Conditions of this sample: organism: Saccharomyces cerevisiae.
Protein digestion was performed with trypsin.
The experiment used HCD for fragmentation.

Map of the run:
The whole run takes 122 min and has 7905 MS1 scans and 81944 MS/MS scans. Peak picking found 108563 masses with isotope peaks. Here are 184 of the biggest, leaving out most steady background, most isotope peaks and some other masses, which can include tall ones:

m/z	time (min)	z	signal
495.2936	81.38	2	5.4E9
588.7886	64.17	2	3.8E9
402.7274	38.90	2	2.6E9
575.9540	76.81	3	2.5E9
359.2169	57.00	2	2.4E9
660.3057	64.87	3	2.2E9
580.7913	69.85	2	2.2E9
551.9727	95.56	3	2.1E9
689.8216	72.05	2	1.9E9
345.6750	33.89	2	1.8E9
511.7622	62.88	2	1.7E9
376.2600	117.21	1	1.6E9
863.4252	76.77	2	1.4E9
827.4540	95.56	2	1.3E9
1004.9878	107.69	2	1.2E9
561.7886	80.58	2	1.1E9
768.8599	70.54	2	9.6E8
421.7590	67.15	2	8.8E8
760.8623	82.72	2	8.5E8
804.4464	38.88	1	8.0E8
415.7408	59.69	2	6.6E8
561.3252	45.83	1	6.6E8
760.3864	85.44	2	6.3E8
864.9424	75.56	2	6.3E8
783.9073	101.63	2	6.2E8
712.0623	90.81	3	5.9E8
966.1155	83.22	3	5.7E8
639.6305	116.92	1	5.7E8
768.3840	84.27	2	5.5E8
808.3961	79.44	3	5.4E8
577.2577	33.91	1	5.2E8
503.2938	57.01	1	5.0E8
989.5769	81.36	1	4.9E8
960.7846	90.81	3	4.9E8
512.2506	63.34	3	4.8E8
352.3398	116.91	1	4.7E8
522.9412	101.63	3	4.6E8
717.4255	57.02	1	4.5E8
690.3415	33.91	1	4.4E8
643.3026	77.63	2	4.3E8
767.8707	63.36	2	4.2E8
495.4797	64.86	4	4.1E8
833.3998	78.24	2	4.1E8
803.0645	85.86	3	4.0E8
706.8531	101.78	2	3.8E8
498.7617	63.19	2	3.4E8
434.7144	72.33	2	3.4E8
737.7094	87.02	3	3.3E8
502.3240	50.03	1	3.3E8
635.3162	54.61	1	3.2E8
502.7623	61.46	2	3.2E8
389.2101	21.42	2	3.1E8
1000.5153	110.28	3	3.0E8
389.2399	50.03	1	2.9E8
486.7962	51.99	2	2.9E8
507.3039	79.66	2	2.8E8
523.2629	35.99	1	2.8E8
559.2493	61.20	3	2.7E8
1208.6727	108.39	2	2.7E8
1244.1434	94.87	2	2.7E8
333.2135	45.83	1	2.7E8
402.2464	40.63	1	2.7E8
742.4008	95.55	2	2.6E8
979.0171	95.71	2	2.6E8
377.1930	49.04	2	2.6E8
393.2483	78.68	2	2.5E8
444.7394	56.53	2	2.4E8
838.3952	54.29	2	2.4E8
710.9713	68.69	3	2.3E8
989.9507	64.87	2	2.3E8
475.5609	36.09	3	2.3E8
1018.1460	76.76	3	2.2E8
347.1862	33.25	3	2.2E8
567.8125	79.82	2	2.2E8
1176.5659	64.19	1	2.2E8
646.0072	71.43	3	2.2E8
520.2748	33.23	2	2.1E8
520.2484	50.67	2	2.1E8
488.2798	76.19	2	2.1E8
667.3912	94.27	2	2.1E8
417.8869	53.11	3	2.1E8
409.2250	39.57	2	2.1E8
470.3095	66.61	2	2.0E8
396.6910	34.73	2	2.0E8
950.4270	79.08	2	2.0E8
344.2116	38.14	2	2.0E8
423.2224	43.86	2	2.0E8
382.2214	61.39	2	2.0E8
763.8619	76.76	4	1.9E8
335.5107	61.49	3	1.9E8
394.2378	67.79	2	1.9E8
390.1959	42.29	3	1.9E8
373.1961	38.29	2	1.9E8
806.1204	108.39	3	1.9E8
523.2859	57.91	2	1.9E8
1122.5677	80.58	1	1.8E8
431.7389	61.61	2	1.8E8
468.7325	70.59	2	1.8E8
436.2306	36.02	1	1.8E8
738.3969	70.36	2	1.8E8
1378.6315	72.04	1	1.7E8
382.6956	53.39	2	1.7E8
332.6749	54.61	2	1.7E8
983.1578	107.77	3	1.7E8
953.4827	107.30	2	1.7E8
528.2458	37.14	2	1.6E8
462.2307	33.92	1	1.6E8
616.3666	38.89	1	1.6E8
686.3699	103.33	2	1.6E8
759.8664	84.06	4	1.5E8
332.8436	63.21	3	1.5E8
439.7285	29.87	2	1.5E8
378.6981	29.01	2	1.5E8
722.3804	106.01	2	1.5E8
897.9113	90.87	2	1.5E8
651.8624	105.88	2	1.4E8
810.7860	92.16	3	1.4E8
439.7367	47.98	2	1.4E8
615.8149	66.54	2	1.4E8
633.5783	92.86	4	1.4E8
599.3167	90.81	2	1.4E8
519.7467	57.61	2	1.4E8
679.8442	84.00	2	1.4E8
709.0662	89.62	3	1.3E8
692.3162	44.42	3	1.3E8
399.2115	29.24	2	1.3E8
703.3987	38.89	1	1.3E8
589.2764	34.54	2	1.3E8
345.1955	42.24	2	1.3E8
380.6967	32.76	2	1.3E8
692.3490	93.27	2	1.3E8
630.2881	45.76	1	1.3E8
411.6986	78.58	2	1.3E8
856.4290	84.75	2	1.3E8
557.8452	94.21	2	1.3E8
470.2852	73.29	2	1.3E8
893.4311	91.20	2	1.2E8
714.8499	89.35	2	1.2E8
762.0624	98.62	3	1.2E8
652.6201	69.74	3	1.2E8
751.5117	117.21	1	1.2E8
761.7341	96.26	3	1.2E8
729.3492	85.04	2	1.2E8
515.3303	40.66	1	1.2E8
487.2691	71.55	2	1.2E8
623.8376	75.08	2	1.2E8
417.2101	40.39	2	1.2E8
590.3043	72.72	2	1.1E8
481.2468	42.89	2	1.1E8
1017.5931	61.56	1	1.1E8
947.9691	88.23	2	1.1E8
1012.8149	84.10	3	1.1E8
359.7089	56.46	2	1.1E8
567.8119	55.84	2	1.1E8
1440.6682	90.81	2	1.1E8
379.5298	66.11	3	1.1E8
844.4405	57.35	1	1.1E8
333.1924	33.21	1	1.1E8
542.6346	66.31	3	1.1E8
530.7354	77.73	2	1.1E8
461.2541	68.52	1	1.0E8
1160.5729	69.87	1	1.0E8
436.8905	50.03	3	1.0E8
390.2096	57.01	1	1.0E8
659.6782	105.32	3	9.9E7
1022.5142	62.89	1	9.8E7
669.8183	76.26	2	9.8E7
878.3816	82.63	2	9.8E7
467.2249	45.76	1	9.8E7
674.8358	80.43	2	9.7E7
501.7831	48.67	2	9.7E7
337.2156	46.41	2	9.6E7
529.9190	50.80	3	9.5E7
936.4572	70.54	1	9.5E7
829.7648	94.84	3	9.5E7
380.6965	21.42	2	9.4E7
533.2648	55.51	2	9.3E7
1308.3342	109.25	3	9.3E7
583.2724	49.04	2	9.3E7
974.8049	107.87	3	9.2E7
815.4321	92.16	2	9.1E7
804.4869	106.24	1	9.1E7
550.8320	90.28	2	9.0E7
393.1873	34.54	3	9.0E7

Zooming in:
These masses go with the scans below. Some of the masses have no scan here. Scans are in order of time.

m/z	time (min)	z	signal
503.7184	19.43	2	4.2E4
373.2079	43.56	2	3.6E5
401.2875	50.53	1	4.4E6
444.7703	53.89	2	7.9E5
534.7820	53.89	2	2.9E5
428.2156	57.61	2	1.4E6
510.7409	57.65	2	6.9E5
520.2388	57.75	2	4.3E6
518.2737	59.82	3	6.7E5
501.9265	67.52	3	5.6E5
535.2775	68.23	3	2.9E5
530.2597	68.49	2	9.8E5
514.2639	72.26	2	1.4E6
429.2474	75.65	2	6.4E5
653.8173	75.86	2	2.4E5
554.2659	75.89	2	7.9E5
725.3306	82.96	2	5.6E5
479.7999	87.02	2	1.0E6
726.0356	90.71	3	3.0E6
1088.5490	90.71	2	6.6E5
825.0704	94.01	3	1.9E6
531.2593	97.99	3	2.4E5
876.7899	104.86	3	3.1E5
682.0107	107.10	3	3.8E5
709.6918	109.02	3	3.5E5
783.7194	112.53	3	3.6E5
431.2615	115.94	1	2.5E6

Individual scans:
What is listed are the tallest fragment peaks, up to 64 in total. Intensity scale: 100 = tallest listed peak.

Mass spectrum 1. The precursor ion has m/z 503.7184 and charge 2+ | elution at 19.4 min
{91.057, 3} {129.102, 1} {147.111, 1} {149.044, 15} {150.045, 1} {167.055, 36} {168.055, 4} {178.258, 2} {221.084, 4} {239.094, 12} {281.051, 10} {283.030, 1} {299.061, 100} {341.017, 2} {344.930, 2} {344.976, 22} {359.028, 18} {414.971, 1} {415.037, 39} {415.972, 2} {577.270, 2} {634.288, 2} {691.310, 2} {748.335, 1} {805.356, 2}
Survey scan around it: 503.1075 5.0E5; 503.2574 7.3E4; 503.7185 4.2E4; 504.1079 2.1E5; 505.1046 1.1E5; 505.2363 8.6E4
First choice: GGSGGGGGGSSGGR
How sure: 90%
Interpreted peaks: 577.27 = y7; 634.29 = y8; 691.31 = y9; 748.34 = y10; 805.36 = y11

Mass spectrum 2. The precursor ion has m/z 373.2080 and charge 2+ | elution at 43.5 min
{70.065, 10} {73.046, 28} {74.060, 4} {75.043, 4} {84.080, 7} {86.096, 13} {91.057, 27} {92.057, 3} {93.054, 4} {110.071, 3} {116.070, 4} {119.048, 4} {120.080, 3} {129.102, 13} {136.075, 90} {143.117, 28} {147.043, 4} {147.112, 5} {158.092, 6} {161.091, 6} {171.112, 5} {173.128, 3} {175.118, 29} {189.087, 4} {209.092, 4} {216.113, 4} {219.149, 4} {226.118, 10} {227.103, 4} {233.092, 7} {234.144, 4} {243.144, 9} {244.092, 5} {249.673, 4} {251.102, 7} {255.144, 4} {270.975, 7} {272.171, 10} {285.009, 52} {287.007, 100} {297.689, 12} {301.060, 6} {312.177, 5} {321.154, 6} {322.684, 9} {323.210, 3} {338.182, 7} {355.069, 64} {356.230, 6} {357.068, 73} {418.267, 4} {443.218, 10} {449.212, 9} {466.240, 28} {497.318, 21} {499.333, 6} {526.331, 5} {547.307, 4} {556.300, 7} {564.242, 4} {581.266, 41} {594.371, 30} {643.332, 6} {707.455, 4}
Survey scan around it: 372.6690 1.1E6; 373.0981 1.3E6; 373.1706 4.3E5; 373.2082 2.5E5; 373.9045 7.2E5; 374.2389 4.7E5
First choice: TPEIASK
How sure: 90%
Interpreted peaks: 147.11 = y1; 234.14 = y2; 418.27 = y4; 547.31 = y5; 322.68 = y6(2+); 129.10 = y1-H2O; 74.06 = a1; 171.11 = a2; 70.07 = Imm-P; 84.08 = Imm-K-NH3; 86.10 = Imm-L/I
Another precursor seems to contribute: GINKIPPKPR/3 at m/z 373.90, with 175.12 = y1; 272.17 = y2; 497.32 = y4; 526.33 = b5; 594.37 = y5; 707.46 = y6

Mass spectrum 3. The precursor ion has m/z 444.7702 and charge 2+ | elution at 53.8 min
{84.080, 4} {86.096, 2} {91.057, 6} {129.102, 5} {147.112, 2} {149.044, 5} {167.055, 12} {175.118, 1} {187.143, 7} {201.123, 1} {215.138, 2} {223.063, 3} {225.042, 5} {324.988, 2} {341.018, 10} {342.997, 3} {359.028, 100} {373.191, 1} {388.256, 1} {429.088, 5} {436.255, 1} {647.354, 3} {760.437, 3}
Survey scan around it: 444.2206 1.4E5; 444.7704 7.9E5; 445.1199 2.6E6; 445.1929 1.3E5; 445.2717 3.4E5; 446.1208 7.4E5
First choice: KLMQLQK
How sure: 90%
Interpreted peaks: 147.11 = y1; 388.26 = y3; 647.35 = y5; 760.44 = y6; 129.10 = y1-H2O; 436.26 = precursor-NH3(2+); 84.08 = Imm-K-NH3; 86.10 = Imm-L/I

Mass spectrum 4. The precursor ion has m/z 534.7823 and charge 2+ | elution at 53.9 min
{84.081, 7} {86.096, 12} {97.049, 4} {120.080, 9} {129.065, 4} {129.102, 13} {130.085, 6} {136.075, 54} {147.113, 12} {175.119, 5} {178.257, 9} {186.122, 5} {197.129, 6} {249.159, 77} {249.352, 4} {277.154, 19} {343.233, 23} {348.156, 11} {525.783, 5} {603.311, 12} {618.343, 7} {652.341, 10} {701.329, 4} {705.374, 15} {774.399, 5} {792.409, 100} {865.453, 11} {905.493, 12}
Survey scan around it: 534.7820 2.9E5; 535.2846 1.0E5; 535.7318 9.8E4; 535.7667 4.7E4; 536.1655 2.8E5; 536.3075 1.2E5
First choice: YLSSSSTPVK
How sure: 99%
Interpreted peaks: 147.11 = y1; 343.23 = y3; 618.34 = y6; 705.37 = y7; 792.41 = y8; 905.49 = y9; 277.15 = b2; 129.10 = y1-H2O; 130.09 = y1-NH3; 774.40 = y8-H2O; 249.16 = a2; 197.13 = int(PV); 84.08 = Imm-K-NH3; 86.10 = Imm-L/I; 136.08 = Imm-Y

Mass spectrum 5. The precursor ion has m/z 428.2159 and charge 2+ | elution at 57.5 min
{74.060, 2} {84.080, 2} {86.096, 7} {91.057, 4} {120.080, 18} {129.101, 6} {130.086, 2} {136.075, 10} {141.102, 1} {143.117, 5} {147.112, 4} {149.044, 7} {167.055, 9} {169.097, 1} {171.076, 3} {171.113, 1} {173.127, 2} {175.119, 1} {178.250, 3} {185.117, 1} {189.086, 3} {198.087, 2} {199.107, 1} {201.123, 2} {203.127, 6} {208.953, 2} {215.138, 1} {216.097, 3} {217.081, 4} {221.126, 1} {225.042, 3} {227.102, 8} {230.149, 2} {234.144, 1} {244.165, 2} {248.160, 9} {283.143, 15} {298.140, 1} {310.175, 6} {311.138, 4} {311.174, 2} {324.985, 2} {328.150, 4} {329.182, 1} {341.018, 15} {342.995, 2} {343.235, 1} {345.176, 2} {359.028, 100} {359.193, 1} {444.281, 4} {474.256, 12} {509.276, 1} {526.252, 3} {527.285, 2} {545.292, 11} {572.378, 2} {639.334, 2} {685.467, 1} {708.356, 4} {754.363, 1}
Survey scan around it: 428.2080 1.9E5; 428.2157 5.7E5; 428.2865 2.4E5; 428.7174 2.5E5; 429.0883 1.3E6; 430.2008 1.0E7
First choice: FYAPETK
How sure: 99%
Interpreted peaks: 147.11 = y1; 248.16 = y2; 474.26 = y4; 545.29 = y5; 708.36 = y6; 311.14 = b2; 129.10 = y1-H2O; 130.09 = y1-NH3; 230.15 = y2-H2O; 359.19 = y3-H2O; 527.29 = y5-H2O; 283.14 = a2; 298.14 = int(APE); 328.15 = int(PET); 74.06 = Imm-T; 84.08 = Imm-K-NH3; 120.08 = Imm-F; 136.08 = Imm-Y

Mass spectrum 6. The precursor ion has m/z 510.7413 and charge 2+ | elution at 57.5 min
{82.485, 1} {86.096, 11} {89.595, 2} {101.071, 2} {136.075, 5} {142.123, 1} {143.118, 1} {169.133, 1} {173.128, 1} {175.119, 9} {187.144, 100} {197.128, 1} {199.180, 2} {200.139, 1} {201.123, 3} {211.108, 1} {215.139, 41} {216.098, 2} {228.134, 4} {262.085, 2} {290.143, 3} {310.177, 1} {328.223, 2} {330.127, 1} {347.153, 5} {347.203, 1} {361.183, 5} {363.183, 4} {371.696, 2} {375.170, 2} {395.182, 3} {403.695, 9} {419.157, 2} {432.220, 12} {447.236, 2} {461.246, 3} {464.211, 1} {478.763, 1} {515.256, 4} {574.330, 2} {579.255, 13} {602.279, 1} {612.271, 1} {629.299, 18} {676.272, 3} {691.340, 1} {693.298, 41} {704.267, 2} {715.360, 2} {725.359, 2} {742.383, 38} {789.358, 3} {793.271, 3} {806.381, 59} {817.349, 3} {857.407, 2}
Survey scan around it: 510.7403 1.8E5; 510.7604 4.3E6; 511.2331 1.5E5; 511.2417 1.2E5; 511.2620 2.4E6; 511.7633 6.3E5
First choice: YDD[Dehydrated]ALNATR
How sure: 90%
Interpreted peaks: 175.12 = y1; 347.20 = y3; 461.25 = y4; 574.33 = y5; 742.38 = y7; 371.70 = y7(2+); 857.41 = y8; 725.36 = y7-NH3; 363.18 = y7-NH3(2+); 86.10 = Imm-L/I; 136.08 = Imm-Y

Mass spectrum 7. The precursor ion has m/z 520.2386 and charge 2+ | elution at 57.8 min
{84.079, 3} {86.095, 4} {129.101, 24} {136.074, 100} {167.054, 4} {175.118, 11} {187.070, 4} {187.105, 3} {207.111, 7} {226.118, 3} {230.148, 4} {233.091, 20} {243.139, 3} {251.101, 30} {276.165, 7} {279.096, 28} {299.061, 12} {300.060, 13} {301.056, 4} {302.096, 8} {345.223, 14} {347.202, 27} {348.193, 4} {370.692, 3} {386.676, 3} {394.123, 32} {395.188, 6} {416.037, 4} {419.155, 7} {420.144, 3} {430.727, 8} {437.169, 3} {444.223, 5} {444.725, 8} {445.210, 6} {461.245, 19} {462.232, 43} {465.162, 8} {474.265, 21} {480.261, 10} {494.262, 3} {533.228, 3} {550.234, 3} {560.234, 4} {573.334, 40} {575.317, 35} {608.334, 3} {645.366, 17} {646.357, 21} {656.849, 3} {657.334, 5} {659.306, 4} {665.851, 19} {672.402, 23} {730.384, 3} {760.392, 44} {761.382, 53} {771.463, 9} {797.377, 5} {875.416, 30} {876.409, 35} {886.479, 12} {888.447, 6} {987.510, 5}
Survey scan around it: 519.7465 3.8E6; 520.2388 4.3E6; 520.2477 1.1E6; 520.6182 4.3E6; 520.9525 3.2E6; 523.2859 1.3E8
Compared with scan 6, this peptide measures about 18.99 Da heavier. Recurring here: scan 6's y1 and y3. Shifted by that mass: scan 6's y7 to 761.38, y8 to 876.41.
First choice: YDDALN[Deamidated]ATR
How sure: 98%
Interpreted peaks: 175.12 = y1; 276.17 = y2; 347.20 = y3; 462.23 = y4; 575.32 = y5; 646.36 = y6; 761.38 = y7; 876.41 = y8; 279.10 = b2; 394.12 = b3; 465.16 = b4; 444.22 = y4-H2O; 445.21 = y4-NH3; 560.23 = b5-H2O; 251.10 = a2; 437.17 = a4; 187.07 = int(DA); 302.10 = int(DDA); 86.10 = Imm-L/I; 136.07 = Imm-Y

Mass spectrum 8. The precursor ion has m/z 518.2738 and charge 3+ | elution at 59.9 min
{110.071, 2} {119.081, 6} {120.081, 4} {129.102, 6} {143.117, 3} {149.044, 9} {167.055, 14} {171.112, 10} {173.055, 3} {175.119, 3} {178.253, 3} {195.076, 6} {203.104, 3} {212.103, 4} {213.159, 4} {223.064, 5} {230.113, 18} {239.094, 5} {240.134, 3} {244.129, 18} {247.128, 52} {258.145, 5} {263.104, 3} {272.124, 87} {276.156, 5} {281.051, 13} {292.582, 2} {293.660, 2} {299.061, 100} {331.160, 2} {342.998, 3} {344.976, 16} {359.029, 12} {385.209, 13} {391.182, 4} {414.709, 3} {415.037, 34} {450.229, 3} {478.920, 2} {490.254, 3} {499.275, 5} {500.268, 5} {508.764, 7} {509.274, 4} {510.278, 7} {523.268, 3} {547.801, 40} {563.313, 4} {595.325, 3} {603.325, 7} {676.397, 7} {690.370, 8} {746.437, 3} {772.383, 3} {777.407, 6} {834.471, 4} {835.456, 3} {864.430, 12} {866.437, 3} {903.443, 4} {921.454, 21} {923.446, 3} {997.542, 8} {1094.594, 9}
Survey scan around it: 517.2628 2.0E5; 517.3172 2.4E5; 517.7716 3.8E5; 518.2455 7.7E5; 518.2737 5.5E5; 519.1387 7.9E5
First choice: TQTQPPSHLLSTSR
How sure: 99%
Interpreted peaks: 175.12 = y1; 450.23 = y4; 563.31 = y5; 676.40 = y6; 997.54 = y9; 499.28 = y9(2+); 1094.59 = y10; 547.80 = y10(2+); 230.11 = b2; 331.16 = b3; 212.10 = b2-H2O; 110.07 = Imm-H
Another precursor seems to contribute: LGSSSLVDEK/2 at m/z 517.77, with 171.11 = b2; 258.15 = b3; 276.16 = y2; 391.18 = y3; 490.25 = y4; 690.37 = y6; 864.43 = y8; 921.45 = y9

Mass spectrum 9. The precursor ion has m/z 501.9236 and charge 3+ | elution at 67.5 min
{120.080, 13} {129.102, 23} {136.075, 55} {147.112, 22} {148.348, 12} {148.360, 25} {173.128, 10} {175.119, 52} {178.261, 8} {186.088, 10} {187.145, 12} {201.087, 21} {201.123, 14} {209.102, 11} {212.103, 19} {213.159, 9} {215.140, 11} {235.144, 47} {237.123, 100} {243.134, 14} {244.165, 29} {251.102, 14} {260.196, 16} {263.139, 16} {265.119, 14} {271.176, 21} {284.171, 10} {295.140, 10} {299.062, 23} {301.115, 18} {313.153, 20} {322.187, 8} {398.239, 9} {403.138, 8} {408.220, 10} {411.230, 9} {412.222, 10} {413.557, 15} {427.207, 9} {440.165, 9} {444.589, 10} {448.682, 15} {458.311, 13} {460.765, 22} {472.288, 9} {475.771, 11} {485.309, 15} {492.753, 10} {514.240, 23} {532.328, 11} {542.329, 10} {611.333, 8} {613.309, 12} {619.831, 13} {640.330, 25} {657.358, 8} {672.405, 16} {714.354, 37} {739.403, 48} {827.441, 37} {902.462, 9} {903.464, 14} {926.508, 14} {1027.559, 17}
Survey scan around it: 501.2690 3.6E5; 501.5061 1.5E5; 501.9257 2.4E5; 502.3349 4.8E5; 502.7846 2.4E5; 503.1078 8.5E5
First choice: no reliable match
Several fragments fit a peptide of similar m/z: TYPNTVLTVSHDR/3 at m/z 501.59, with 175.12 = y1; 265.12 = b2; 427.21 = y3; 514.24 = y4; 613.31 = y5; 714.35 = y6; 827.44 = y7; 926.51 = y8; 1027.56 = y9

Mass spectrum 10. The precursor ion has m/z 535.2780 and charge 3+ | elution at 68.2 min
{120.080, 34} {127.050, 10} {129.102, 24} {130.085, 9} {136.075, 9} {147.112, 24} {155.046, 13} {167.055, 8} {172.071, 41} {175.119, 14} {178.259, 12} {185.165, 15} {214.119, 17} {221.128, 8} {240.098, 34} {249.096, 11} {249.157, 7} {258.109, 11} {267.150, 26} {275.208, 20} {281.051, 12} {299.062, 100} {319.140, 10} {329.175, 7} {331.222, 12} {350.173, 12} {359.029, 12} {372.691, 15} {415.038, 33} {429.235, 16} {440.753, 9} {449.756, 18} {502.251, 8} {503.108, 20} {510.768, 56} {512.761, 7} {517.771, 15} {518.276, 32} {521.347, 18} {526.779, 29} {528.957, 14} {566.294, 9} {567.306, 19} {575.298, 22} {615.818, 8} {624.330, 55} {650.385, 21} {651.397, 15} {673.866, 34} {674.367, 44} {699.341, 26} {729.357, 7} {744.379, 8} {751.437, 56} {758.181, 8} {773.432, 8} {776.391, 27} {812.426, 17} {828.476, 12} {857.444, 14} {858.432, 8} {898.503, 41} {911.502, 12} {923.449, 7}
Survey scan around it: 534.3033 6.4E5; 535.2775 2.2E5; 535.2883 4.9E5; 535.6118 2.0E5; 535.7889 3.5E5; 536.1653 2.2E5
First choice: EQVNIYISPNDRR
How sure: 99%
Interpreted peaks: 175.12 = y1; 331.22 = y2; 329.18 = y5(2+); 744.38 = y6; 372.69 = y6(2+); 429.24 = y7(2+); 510.77 = y8(2+); 567.31 = y9(2+); 624.33 = y10(2+); 673.87 = y11(2+); 258.11 = b2; 502.25 = y8-NH3(2+); 615.82 = y10-NH3(2+); 240.10 = b2-H2O; 566.29 = b5-H2O; 729.36 = b6-H2O; 136.08 = Imm-Y; 674.37 = y11(2+) 13C

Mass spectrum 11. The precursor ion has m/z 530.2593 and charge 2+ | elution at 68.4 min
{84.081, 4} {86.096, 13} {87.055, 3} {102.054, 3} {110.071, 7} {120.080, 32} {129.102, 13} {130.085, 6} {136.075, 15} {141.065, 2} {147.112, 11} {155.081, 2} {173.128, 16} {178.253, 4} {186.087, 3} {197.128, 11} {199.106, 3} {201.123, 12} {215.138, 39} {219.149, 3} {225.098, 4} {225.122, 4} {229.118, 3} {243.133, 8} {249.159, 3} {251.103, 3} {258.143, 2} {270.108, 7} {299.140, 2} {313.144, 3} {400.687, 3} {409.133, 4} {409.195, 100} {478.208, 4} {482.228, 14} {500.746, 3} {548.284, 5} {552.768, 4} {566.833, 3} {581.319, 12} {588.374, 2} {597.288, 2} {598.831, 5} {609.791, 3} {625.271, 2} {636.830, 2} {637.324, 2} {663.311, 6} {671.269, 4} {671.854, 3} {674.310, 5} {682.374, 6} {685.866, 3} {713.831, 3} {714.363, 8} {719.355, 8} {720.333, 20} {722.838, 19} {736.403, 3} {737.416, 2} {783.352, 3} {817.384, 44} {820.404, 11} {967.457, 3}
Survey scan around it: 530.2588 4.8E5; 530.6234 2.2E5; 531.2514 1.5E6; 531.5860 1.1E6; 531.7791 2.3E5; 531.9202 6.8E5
First choice: ELPGDSWQK
How sure: 99%
Interpreted peaks: 147.11 = y1; 548.28 = y4; 663.31 = y5; 720.33 = y6; 817.38 = y7; 409.20 = y7(2+); 243.13 = b2; 129.10 = y1-H2O; 130.09 = y1-NH3; 258.14 = y2-NH3; 400.69 = y7-NH3(2+); 225.12 = b2-H2O; 102.05 = a1; 215.14 = a2; 155.08 = int(PG); 270.11 = int(PGD); 84.08 = Imm-K-NH3; 86.10 = Imm-L/I

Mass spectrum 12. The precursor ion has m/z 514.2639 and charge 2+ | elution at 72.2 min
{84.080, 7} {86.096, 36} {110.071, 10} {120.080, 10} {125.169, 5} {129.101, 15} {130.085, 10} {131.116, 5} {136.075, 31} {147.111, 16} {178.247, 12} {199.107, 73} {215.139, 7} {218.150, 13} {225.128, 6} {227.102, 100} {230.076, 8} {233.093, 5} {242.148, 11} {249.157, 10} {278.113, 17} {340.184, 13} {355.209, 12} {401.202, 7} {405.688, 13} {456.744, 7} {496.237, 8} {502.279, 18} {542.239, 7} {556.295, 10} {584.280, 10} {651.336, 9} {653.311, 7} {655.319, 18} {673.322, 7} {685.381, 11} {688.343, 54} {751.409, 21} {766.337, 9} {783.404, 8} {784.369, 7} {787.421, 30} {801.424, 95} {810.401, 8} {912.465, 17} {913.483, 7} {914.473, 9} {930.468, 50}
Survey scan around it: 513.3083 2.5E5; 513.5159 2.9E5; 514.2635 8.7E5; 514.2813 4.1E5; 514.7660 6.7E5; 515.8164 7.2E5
First choice: PELGEFHAK
How sure: 99%
Interpreted peaks: 147.11 = y1; 218.15 = y2; 355.21 = y3; 502.28 = y4; 688.34 = y6; 801.42 = y7; 930.47 = y8; 227.10 = b2; 340.18 = b3; 673.32 = b6; 405.69 = b7(2+); 129.10 = y1-H2O; 130.09 = y1-NH3; 783.40 = y7-H2O; 912.47 = y8-H2O; 655.32 = b6-H2O; 199.11 = a2; 84.08 = Imm-K-NH3; 86.10 = Imm-L/I; 110.07 = Imm-H; 120.08 = Imm-F

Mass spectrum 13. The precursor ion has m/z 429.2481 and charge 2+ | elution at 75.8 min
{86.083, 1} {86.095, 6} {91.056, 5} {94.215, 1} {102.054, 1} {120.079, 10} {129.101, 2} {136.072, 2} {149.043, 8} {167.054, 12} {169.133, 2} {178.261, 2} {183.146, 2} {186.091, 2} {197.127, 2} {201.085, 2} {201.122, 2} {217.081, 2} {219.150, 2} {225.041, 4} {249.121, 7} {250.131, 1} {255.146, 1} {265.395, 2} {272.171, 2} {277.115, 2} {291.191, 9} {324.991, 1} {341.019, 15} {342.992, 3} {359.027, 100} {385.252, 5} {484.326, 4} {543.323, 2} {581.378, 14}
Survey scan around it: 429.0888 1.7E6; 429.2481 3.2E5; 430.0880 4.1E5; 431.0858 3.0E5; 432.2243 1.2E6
First choice: FEPVIPR
How sure: 98%
Interpreted peaks: 272.17 = y2; 385.25 = y3; 484.33 = y4; 581.38 = y5; 291.19 = y5(2+); 277.12 = b2; 255.15 = y2-NH3; 249.12 = a2; 86.10 = Imm-L/I; 102.05 = Imm-E; 120.08 = Imm-F

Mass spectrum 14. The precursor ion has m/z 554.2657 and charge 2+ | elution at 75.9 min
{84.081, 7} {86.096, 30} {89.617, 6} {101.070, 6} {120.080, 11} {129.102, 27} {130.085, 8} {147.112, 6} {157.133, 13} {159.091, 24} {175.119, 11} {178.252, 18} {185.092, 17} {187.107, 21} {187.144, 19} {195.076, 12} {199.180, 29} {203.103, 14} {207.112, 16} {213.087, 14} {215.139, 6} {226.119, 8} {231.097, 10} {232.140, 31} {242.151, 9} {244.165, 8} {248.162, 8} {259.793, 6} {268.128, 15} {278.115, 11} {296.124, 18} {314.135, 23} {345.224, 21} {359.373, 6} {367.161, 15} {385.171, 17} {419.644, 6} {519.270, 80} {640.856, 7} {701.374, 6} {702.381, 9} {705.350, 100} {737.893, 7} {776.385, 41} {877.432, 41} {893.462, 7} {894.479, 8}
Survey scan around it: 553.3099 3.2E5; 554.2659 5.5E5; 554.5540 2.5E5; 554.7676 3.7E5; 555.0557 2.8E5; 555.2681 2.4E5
First choice: ETTAWC[+71.0371]IGR
How sure: 90%
Interpreted peaks: 175.12 = y1; 232.14 = y2; 345.22 = y3; 519.27 = y4; 705.35 = y5; 776.39 = y6; 877.43 = y7; 231.10 = b2; 213.09 = b2-H2O; 314.14 = b3-H2O; 385.17 = b4-H2O; 203.10 = a2; 86.10 = Imm-L/I; 159.09 = Imm-W

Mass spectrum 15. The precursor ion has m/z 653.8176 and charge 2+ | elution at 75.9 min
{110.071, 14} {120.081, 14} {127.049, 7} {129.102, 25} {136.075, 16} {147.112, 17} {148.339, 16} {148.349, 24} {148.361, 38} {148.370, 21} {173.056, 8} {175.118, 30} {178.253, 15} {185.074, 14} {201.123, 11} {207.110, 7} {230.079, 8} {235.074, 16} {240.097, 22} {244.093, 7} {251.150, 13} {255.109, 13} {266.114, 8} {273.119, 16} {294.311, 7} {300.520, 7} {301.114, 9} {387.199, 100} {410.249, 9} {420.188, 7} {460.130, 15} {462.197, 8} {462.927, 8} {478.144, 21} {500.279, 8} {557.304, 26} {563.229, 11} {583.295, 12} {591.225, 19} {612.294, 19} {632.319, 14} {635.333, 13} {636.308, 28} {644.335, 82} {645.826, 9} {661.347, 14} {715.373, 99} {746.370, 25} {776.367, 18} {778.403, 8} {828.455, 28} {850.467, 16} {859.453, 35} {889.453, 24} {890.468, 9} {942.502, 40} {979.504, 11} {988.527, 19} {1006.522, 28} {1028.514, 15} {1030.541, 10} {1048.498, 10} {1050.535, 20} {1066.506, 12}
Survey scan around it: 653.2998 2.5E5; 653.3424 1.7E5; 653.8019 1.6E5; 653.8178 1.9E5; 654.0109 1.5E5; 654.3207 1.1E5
First choice: GN[Deamidated]GAFLNDQEIK
How sure: 90%
Interpreted peaks: 147.11 = y1; 632.32 = y5; 746.37 = y6; 859.45 = y7; 1006.52 = y8; 173.06 = b2; 230.08 = b3; 301.11 = b4; 129.10 = y1-H2O; 500.28 = y4-NH3; 273.12 = a4; 120.08 = Imm-F

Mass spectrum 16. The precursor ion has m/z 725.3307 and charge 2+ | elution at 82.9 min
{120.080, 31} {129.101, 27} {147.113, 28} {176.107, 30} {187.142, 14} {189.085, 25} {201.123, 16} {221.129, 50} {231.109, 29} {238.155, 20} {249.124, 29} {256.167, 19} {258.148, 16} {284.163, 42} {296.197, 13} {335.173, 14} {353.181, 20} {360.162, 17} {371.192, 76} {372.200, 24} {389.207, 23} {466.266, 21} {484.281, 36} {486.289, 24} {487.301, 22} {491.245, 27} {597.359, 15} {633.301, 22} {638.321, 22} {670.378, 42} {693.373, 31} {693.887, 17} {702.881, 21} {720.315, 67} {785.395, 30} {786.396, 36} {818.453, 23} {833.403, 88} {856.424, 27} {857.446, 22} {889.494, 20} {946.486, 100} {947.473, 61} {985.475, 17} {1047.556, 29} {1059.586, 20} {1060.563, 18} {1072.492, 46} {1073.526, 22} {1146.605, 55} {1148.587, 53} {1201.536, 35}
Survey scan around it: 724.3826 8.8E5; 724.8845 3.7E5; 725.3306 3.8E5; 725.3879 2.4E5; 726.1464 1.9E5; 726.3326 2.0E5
First choice: FTESEAFFNETK
How sure: 99%
Interpreted peaks: 147.11 = y1; 491.25 = y4; 638.32 = y5; 785.40 = y6; 856.42 = y7; 985.48 = y8; 1072.49 = y9; 1201.54 = y10; 249.12 = b2; 129.10 = y1-H2O; 231.11 = b2-H2O; 360.16 = b3-H2O; 221.13 = a2; 120.08 = Imm-F
Another precursor seems to contribute: STISIIISNNEEK/2 at m/z 724.39, with 389.21 = b4; 720.32 = y6; 833.40 = y7; 946.49 = y8; 1146.61 = y10

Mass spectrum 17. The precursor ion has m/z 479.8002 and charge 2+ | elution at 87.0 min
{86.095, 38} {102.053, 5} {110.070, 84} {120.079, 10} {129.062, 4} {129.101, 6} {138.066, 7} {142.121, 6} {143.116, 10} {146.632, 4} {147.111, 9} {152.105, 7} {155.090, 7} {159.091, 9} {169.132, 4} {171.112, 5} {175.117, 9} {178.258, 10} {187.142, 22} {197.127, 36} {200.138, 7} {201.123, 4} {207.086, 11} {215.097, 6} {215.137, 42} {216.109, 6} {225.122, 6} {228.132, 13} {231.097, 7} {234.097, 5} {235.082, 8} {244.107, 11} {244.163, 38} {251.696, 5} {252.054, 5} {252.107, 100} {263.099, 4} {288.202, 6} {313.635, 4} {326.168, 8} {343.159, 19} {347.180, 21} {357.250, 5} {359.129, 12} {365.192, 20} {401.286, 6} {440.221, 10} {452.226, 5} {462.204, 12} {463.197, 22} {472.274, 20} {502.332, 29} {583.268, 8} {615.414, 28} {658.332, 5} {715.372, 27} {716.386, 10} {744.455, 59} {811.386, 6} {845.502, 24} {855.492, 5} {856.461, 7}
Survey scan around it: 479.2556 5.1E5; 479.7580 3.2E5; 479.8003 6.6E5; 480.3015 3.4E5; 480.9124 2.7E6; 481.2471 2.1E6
First choice: LTEITLLR
How sure: 99%
Interpreted peaks: 175.12 = y1; 288.20 = y2; 401.29 = y3; 502.33 = y4; 615.41 = y5; 744.46 = y6; 845.50 = y7; 215.14 = b2; 197.13 = b2-H2O; 326.17 = b3-H2O; 187.14 = a2; 86.10 = Imm-L/I; 102.05 = Imm-E

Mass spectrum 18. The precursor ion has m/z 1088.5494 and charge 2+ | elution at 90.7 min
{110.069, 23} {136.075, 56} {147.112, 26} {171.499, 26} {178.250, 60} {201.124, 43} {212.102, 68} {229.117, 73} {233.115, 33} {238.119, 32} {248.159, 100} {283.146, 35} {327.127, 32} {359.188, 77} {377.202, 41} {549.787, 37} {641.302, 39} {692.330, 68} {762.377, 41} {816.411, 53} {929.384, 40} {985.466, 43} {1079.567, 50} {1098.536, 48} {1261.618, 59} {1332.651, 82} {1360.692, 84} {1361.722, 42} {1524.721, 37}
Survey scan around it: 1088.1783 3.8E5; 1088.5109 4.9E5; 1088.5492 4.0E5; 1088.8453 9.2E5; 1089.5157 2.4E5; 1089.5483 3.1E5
First choice: LRDEVSGNNLYVYYIETK
How sure: 90%
Interpreted peaks: 147.11 = y1; 248.16 = y2; 377.20 = y3; 816.41 = y6; 985.47 = b9; 1098.54 = b10; 549.79 = b10(2+); 1261.62 = b11; 1360.69 = b12; 762.38 = b13(2+); 359.19 = y3-H2O; 201.12 = int(EV-CO); 229.12 = int(EV); 136.08 = Imm-Y

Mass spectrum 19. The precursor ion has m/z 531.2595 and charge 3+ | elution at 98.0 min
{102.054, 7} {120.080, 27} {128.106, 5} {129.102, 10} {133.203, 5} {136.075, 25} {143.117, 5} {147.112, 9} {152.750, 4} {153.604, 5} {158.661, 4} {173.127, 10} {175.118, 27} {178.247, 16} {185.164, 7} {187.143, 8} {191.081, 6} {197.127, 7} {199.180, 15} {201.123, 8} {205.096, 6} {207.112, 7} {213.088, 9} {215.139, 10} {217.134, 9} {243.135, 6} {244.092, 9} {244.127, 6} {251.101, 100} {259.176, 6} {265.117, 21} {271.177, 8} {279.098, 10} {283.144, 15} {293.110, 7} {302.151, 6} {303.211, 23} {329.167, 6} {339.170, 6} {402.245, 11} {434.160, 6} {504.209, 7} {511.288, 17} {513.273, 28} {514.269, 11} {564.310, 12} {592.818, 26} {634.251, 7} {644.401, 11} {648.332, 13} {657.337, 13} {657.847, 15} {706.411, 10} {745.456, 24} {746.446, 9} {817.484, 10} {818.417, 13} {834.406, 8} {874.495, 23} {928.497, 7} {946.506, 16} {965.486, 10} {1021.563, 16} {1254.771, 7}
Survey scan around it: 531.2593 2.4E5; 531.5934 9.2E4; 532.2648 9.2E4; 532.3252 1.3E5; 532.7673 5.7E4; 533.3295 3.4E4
First choice: DYEYFETILDKR
How sure: 99%
Interpreted peaks: 175.12 = y1; 303.21 = y2; 644.40 = y5; 745.46 = y6; 874.50 = y7; 1021.56 = y8; 511.29 = y8(2+); 592.82 = y9(2+); 657.34 = y10(2+); 279.10 = b2; 648.33 = y10-H2O(2+); 251.10 = a2; 187.14 = int(TI-CO); 197.13 = int(TI-H2O); 215.14 = int(TI); 244.13 = int(DK); 265.12 = int(YE-CO); 293.11 = int(YE); 102.05 = Imm-E; 120.08 = Imm-F; 136.08 = Imm-Y

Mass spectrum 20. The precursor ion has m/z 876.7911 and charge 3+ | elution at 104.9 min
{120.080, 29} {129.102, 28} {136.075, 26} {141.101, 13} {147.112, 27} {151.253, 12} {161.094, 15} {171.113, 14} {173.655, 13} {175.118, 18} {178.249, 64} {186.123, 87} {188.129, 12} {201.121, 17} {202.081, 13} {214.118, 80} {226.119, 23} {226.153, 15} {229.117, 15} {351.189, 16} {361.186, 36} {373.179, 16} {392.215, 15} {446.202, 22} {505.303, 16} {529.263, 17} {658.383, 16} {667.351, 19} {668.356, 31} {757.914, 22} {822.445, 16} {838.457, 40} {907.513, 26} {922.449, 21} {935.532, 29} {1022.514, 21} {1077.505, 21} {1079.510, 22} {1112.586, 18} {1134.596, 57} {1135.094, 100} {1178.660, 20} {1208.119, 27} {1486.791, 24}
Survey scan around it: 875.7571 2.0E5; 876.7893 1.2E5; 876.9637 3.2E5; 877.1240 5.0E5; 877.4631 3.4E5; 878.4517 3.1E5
First choice: NVFPQLSDLQKDEYLGIYITGSK
How sure: 90%
Interpreted peaks: 147.11 = y1; 392.22 = y4; 505.30 = y5; 668.36 = y6; 838.46 = y8; 1486.79 = y13; 1134.60 = y20(2+); 1208.12 = y21(2+); 214.12 = b2; 361.19 = b3; 129.10 = y1-H2O; 186.12 = a2; 171.11 = int(LG); 201.12 = int(LS); 226.12 = int(PQ); 229.12 = int(DL); 120.08 = Imm-F; 136.08 = Imm-Y; 1135.09 = y20(2+) 13C

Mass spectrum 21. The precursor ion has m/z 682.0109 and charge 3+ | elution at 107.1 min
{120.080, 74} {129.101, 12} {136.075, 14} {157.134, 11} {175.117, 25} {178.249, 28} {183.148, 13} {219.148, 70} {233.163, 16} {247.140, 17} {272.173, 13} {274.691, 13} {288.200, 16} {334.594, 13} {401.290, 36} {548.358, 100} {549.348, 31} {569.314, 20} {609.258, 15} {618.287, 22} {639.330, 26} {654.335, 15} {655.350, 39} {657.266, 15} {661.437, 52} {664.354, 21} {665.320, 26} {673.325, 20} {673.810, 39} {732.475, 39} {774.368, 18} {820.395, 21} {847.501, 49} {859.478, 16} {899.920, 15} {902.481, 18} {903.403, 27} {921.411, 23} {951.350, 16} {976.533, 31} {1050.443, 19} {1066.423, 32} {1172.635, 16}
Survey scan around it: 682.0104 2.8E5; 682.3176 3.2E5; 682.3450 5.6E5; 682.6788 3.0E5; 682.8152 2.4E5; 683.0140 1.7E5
First choice: FVYSHADTFEDALFLLR
How sure: 99%
Interpreted peaks: 175.12 = y1; 288.20 = y2; 401.29 = y3; 548.36 = y4; 661.44 = y5; 732.48 = y6; 847.50 = y7; 976.53 = y8; 247.14 = b2; 921.41 = b8; 903.40 = b8-H2O; 219.15 = a2; 120.08 = Imm-F; 136.08 = Imm-Y

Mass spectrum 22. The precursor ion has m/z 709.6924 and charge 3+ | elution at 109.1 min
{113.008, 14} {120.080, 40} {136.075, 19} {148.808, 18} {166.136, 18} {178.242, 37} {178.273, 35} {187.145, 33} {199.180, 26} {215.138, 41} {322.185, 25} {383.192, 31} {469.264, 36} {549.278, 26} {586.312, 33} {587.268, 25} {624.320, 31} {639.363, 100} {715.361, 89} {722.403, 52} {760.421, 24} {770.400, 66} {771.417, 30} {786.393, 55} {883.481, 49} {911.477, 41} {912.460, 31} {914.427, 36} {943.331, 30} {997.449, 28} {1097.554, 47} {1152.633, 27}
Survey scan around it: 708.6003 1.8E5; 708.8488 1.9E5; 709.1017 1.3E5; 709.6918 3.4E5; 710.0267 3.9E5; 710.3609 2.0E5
First choice: KSPSSVEPVADM[Oxidation]LMGLFFR
How sure: 98%
Interpreted peaks: 322.19 = y2; 469.26 = y3; 639.36 = y5; 770.40 = y6; 883.48 = y7; 586.31 = b6; 715.36 = b7; 911.48 = b9; 1097.55 = b11; 549.28 = b11(2+); 383.19 = b4-NH3; 120.08 = Imm-F

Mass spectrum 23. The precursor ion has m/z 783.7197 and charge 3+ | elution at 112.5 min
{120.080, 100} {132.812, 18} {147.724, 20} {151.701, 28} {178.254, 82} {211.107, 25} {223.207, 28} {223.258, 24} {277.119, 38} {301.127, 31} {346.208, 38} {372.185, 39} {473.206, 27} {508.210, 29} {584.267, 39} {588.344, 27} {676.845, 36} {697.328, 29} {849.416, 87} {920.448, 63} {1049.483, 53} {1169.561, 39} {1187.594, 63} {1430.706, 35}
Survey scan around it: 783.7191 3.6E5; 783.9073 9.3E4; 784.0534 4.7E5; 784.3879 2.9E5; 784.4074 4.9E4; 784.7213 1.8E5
First choice: [-17.0265]-QIFETIYHATLEASC[+71.0371]ELAQK
How sure: 90%
Interpreted peaks: 346.21 = y3; 588.34 = y5; 849.42 = y7; 920.45 = y8; 1049.48 = y9; 372.19 = b3; 1187.59 = b10; 584.27 = b5-H2O; 1169.56 = b10-H2O; 277.12 = int(FE); 301.13 = int(YH); 120.08 = Imm-F

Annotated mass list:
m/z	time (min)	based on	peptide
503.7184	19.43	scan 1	GGSGGGGGGSSGGR
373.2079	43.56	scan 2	TPEIASK
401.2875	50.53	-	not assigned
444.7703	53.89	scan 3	KLMQLQK
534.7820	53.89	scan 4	YLSSSSTPVK
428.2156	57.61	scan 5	FYAPETK
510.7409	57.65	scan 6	YDD[Dehydrated]ALNATR
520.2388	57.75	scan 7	YDDALN[Deamidated]ATR
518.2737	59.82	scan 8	TQTQPPSHLLSTSR
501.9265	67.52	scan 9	not assigned
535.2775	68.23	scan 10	EQVNIYISPNDRR
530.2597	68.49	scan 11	ELPGDSWQK
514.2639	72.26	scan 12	PELGEFHAK
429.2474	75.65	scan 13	FEPVIPR
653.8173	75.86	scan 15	GN[Deamidated]GAFLNDQEIK
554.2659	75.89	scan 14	ETTAWC[+71.0371]IGR
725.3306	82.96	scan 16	FTESEAFFNETK
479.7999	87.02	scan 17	LTEITLLR
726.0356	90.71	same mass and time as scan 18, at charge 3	LRDEVSGNNLYVYYIETK
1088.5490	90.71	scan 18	LRDEVSGNNLYVYYIETK
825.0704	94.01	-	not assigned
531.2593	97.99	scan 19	DYEYFETILDKR
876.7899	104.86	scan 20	NVFPQLSDLQKDEYLGIYITGSK
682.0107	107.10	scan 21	FVYSHADTFEDALFLLR
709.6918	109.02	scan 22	KSPSSVEPVADM[Oxidation]LMGLFFR
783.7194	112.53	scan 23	[-17.0265]-QIFETIYHATLEASC[+71.0371]ELAQK
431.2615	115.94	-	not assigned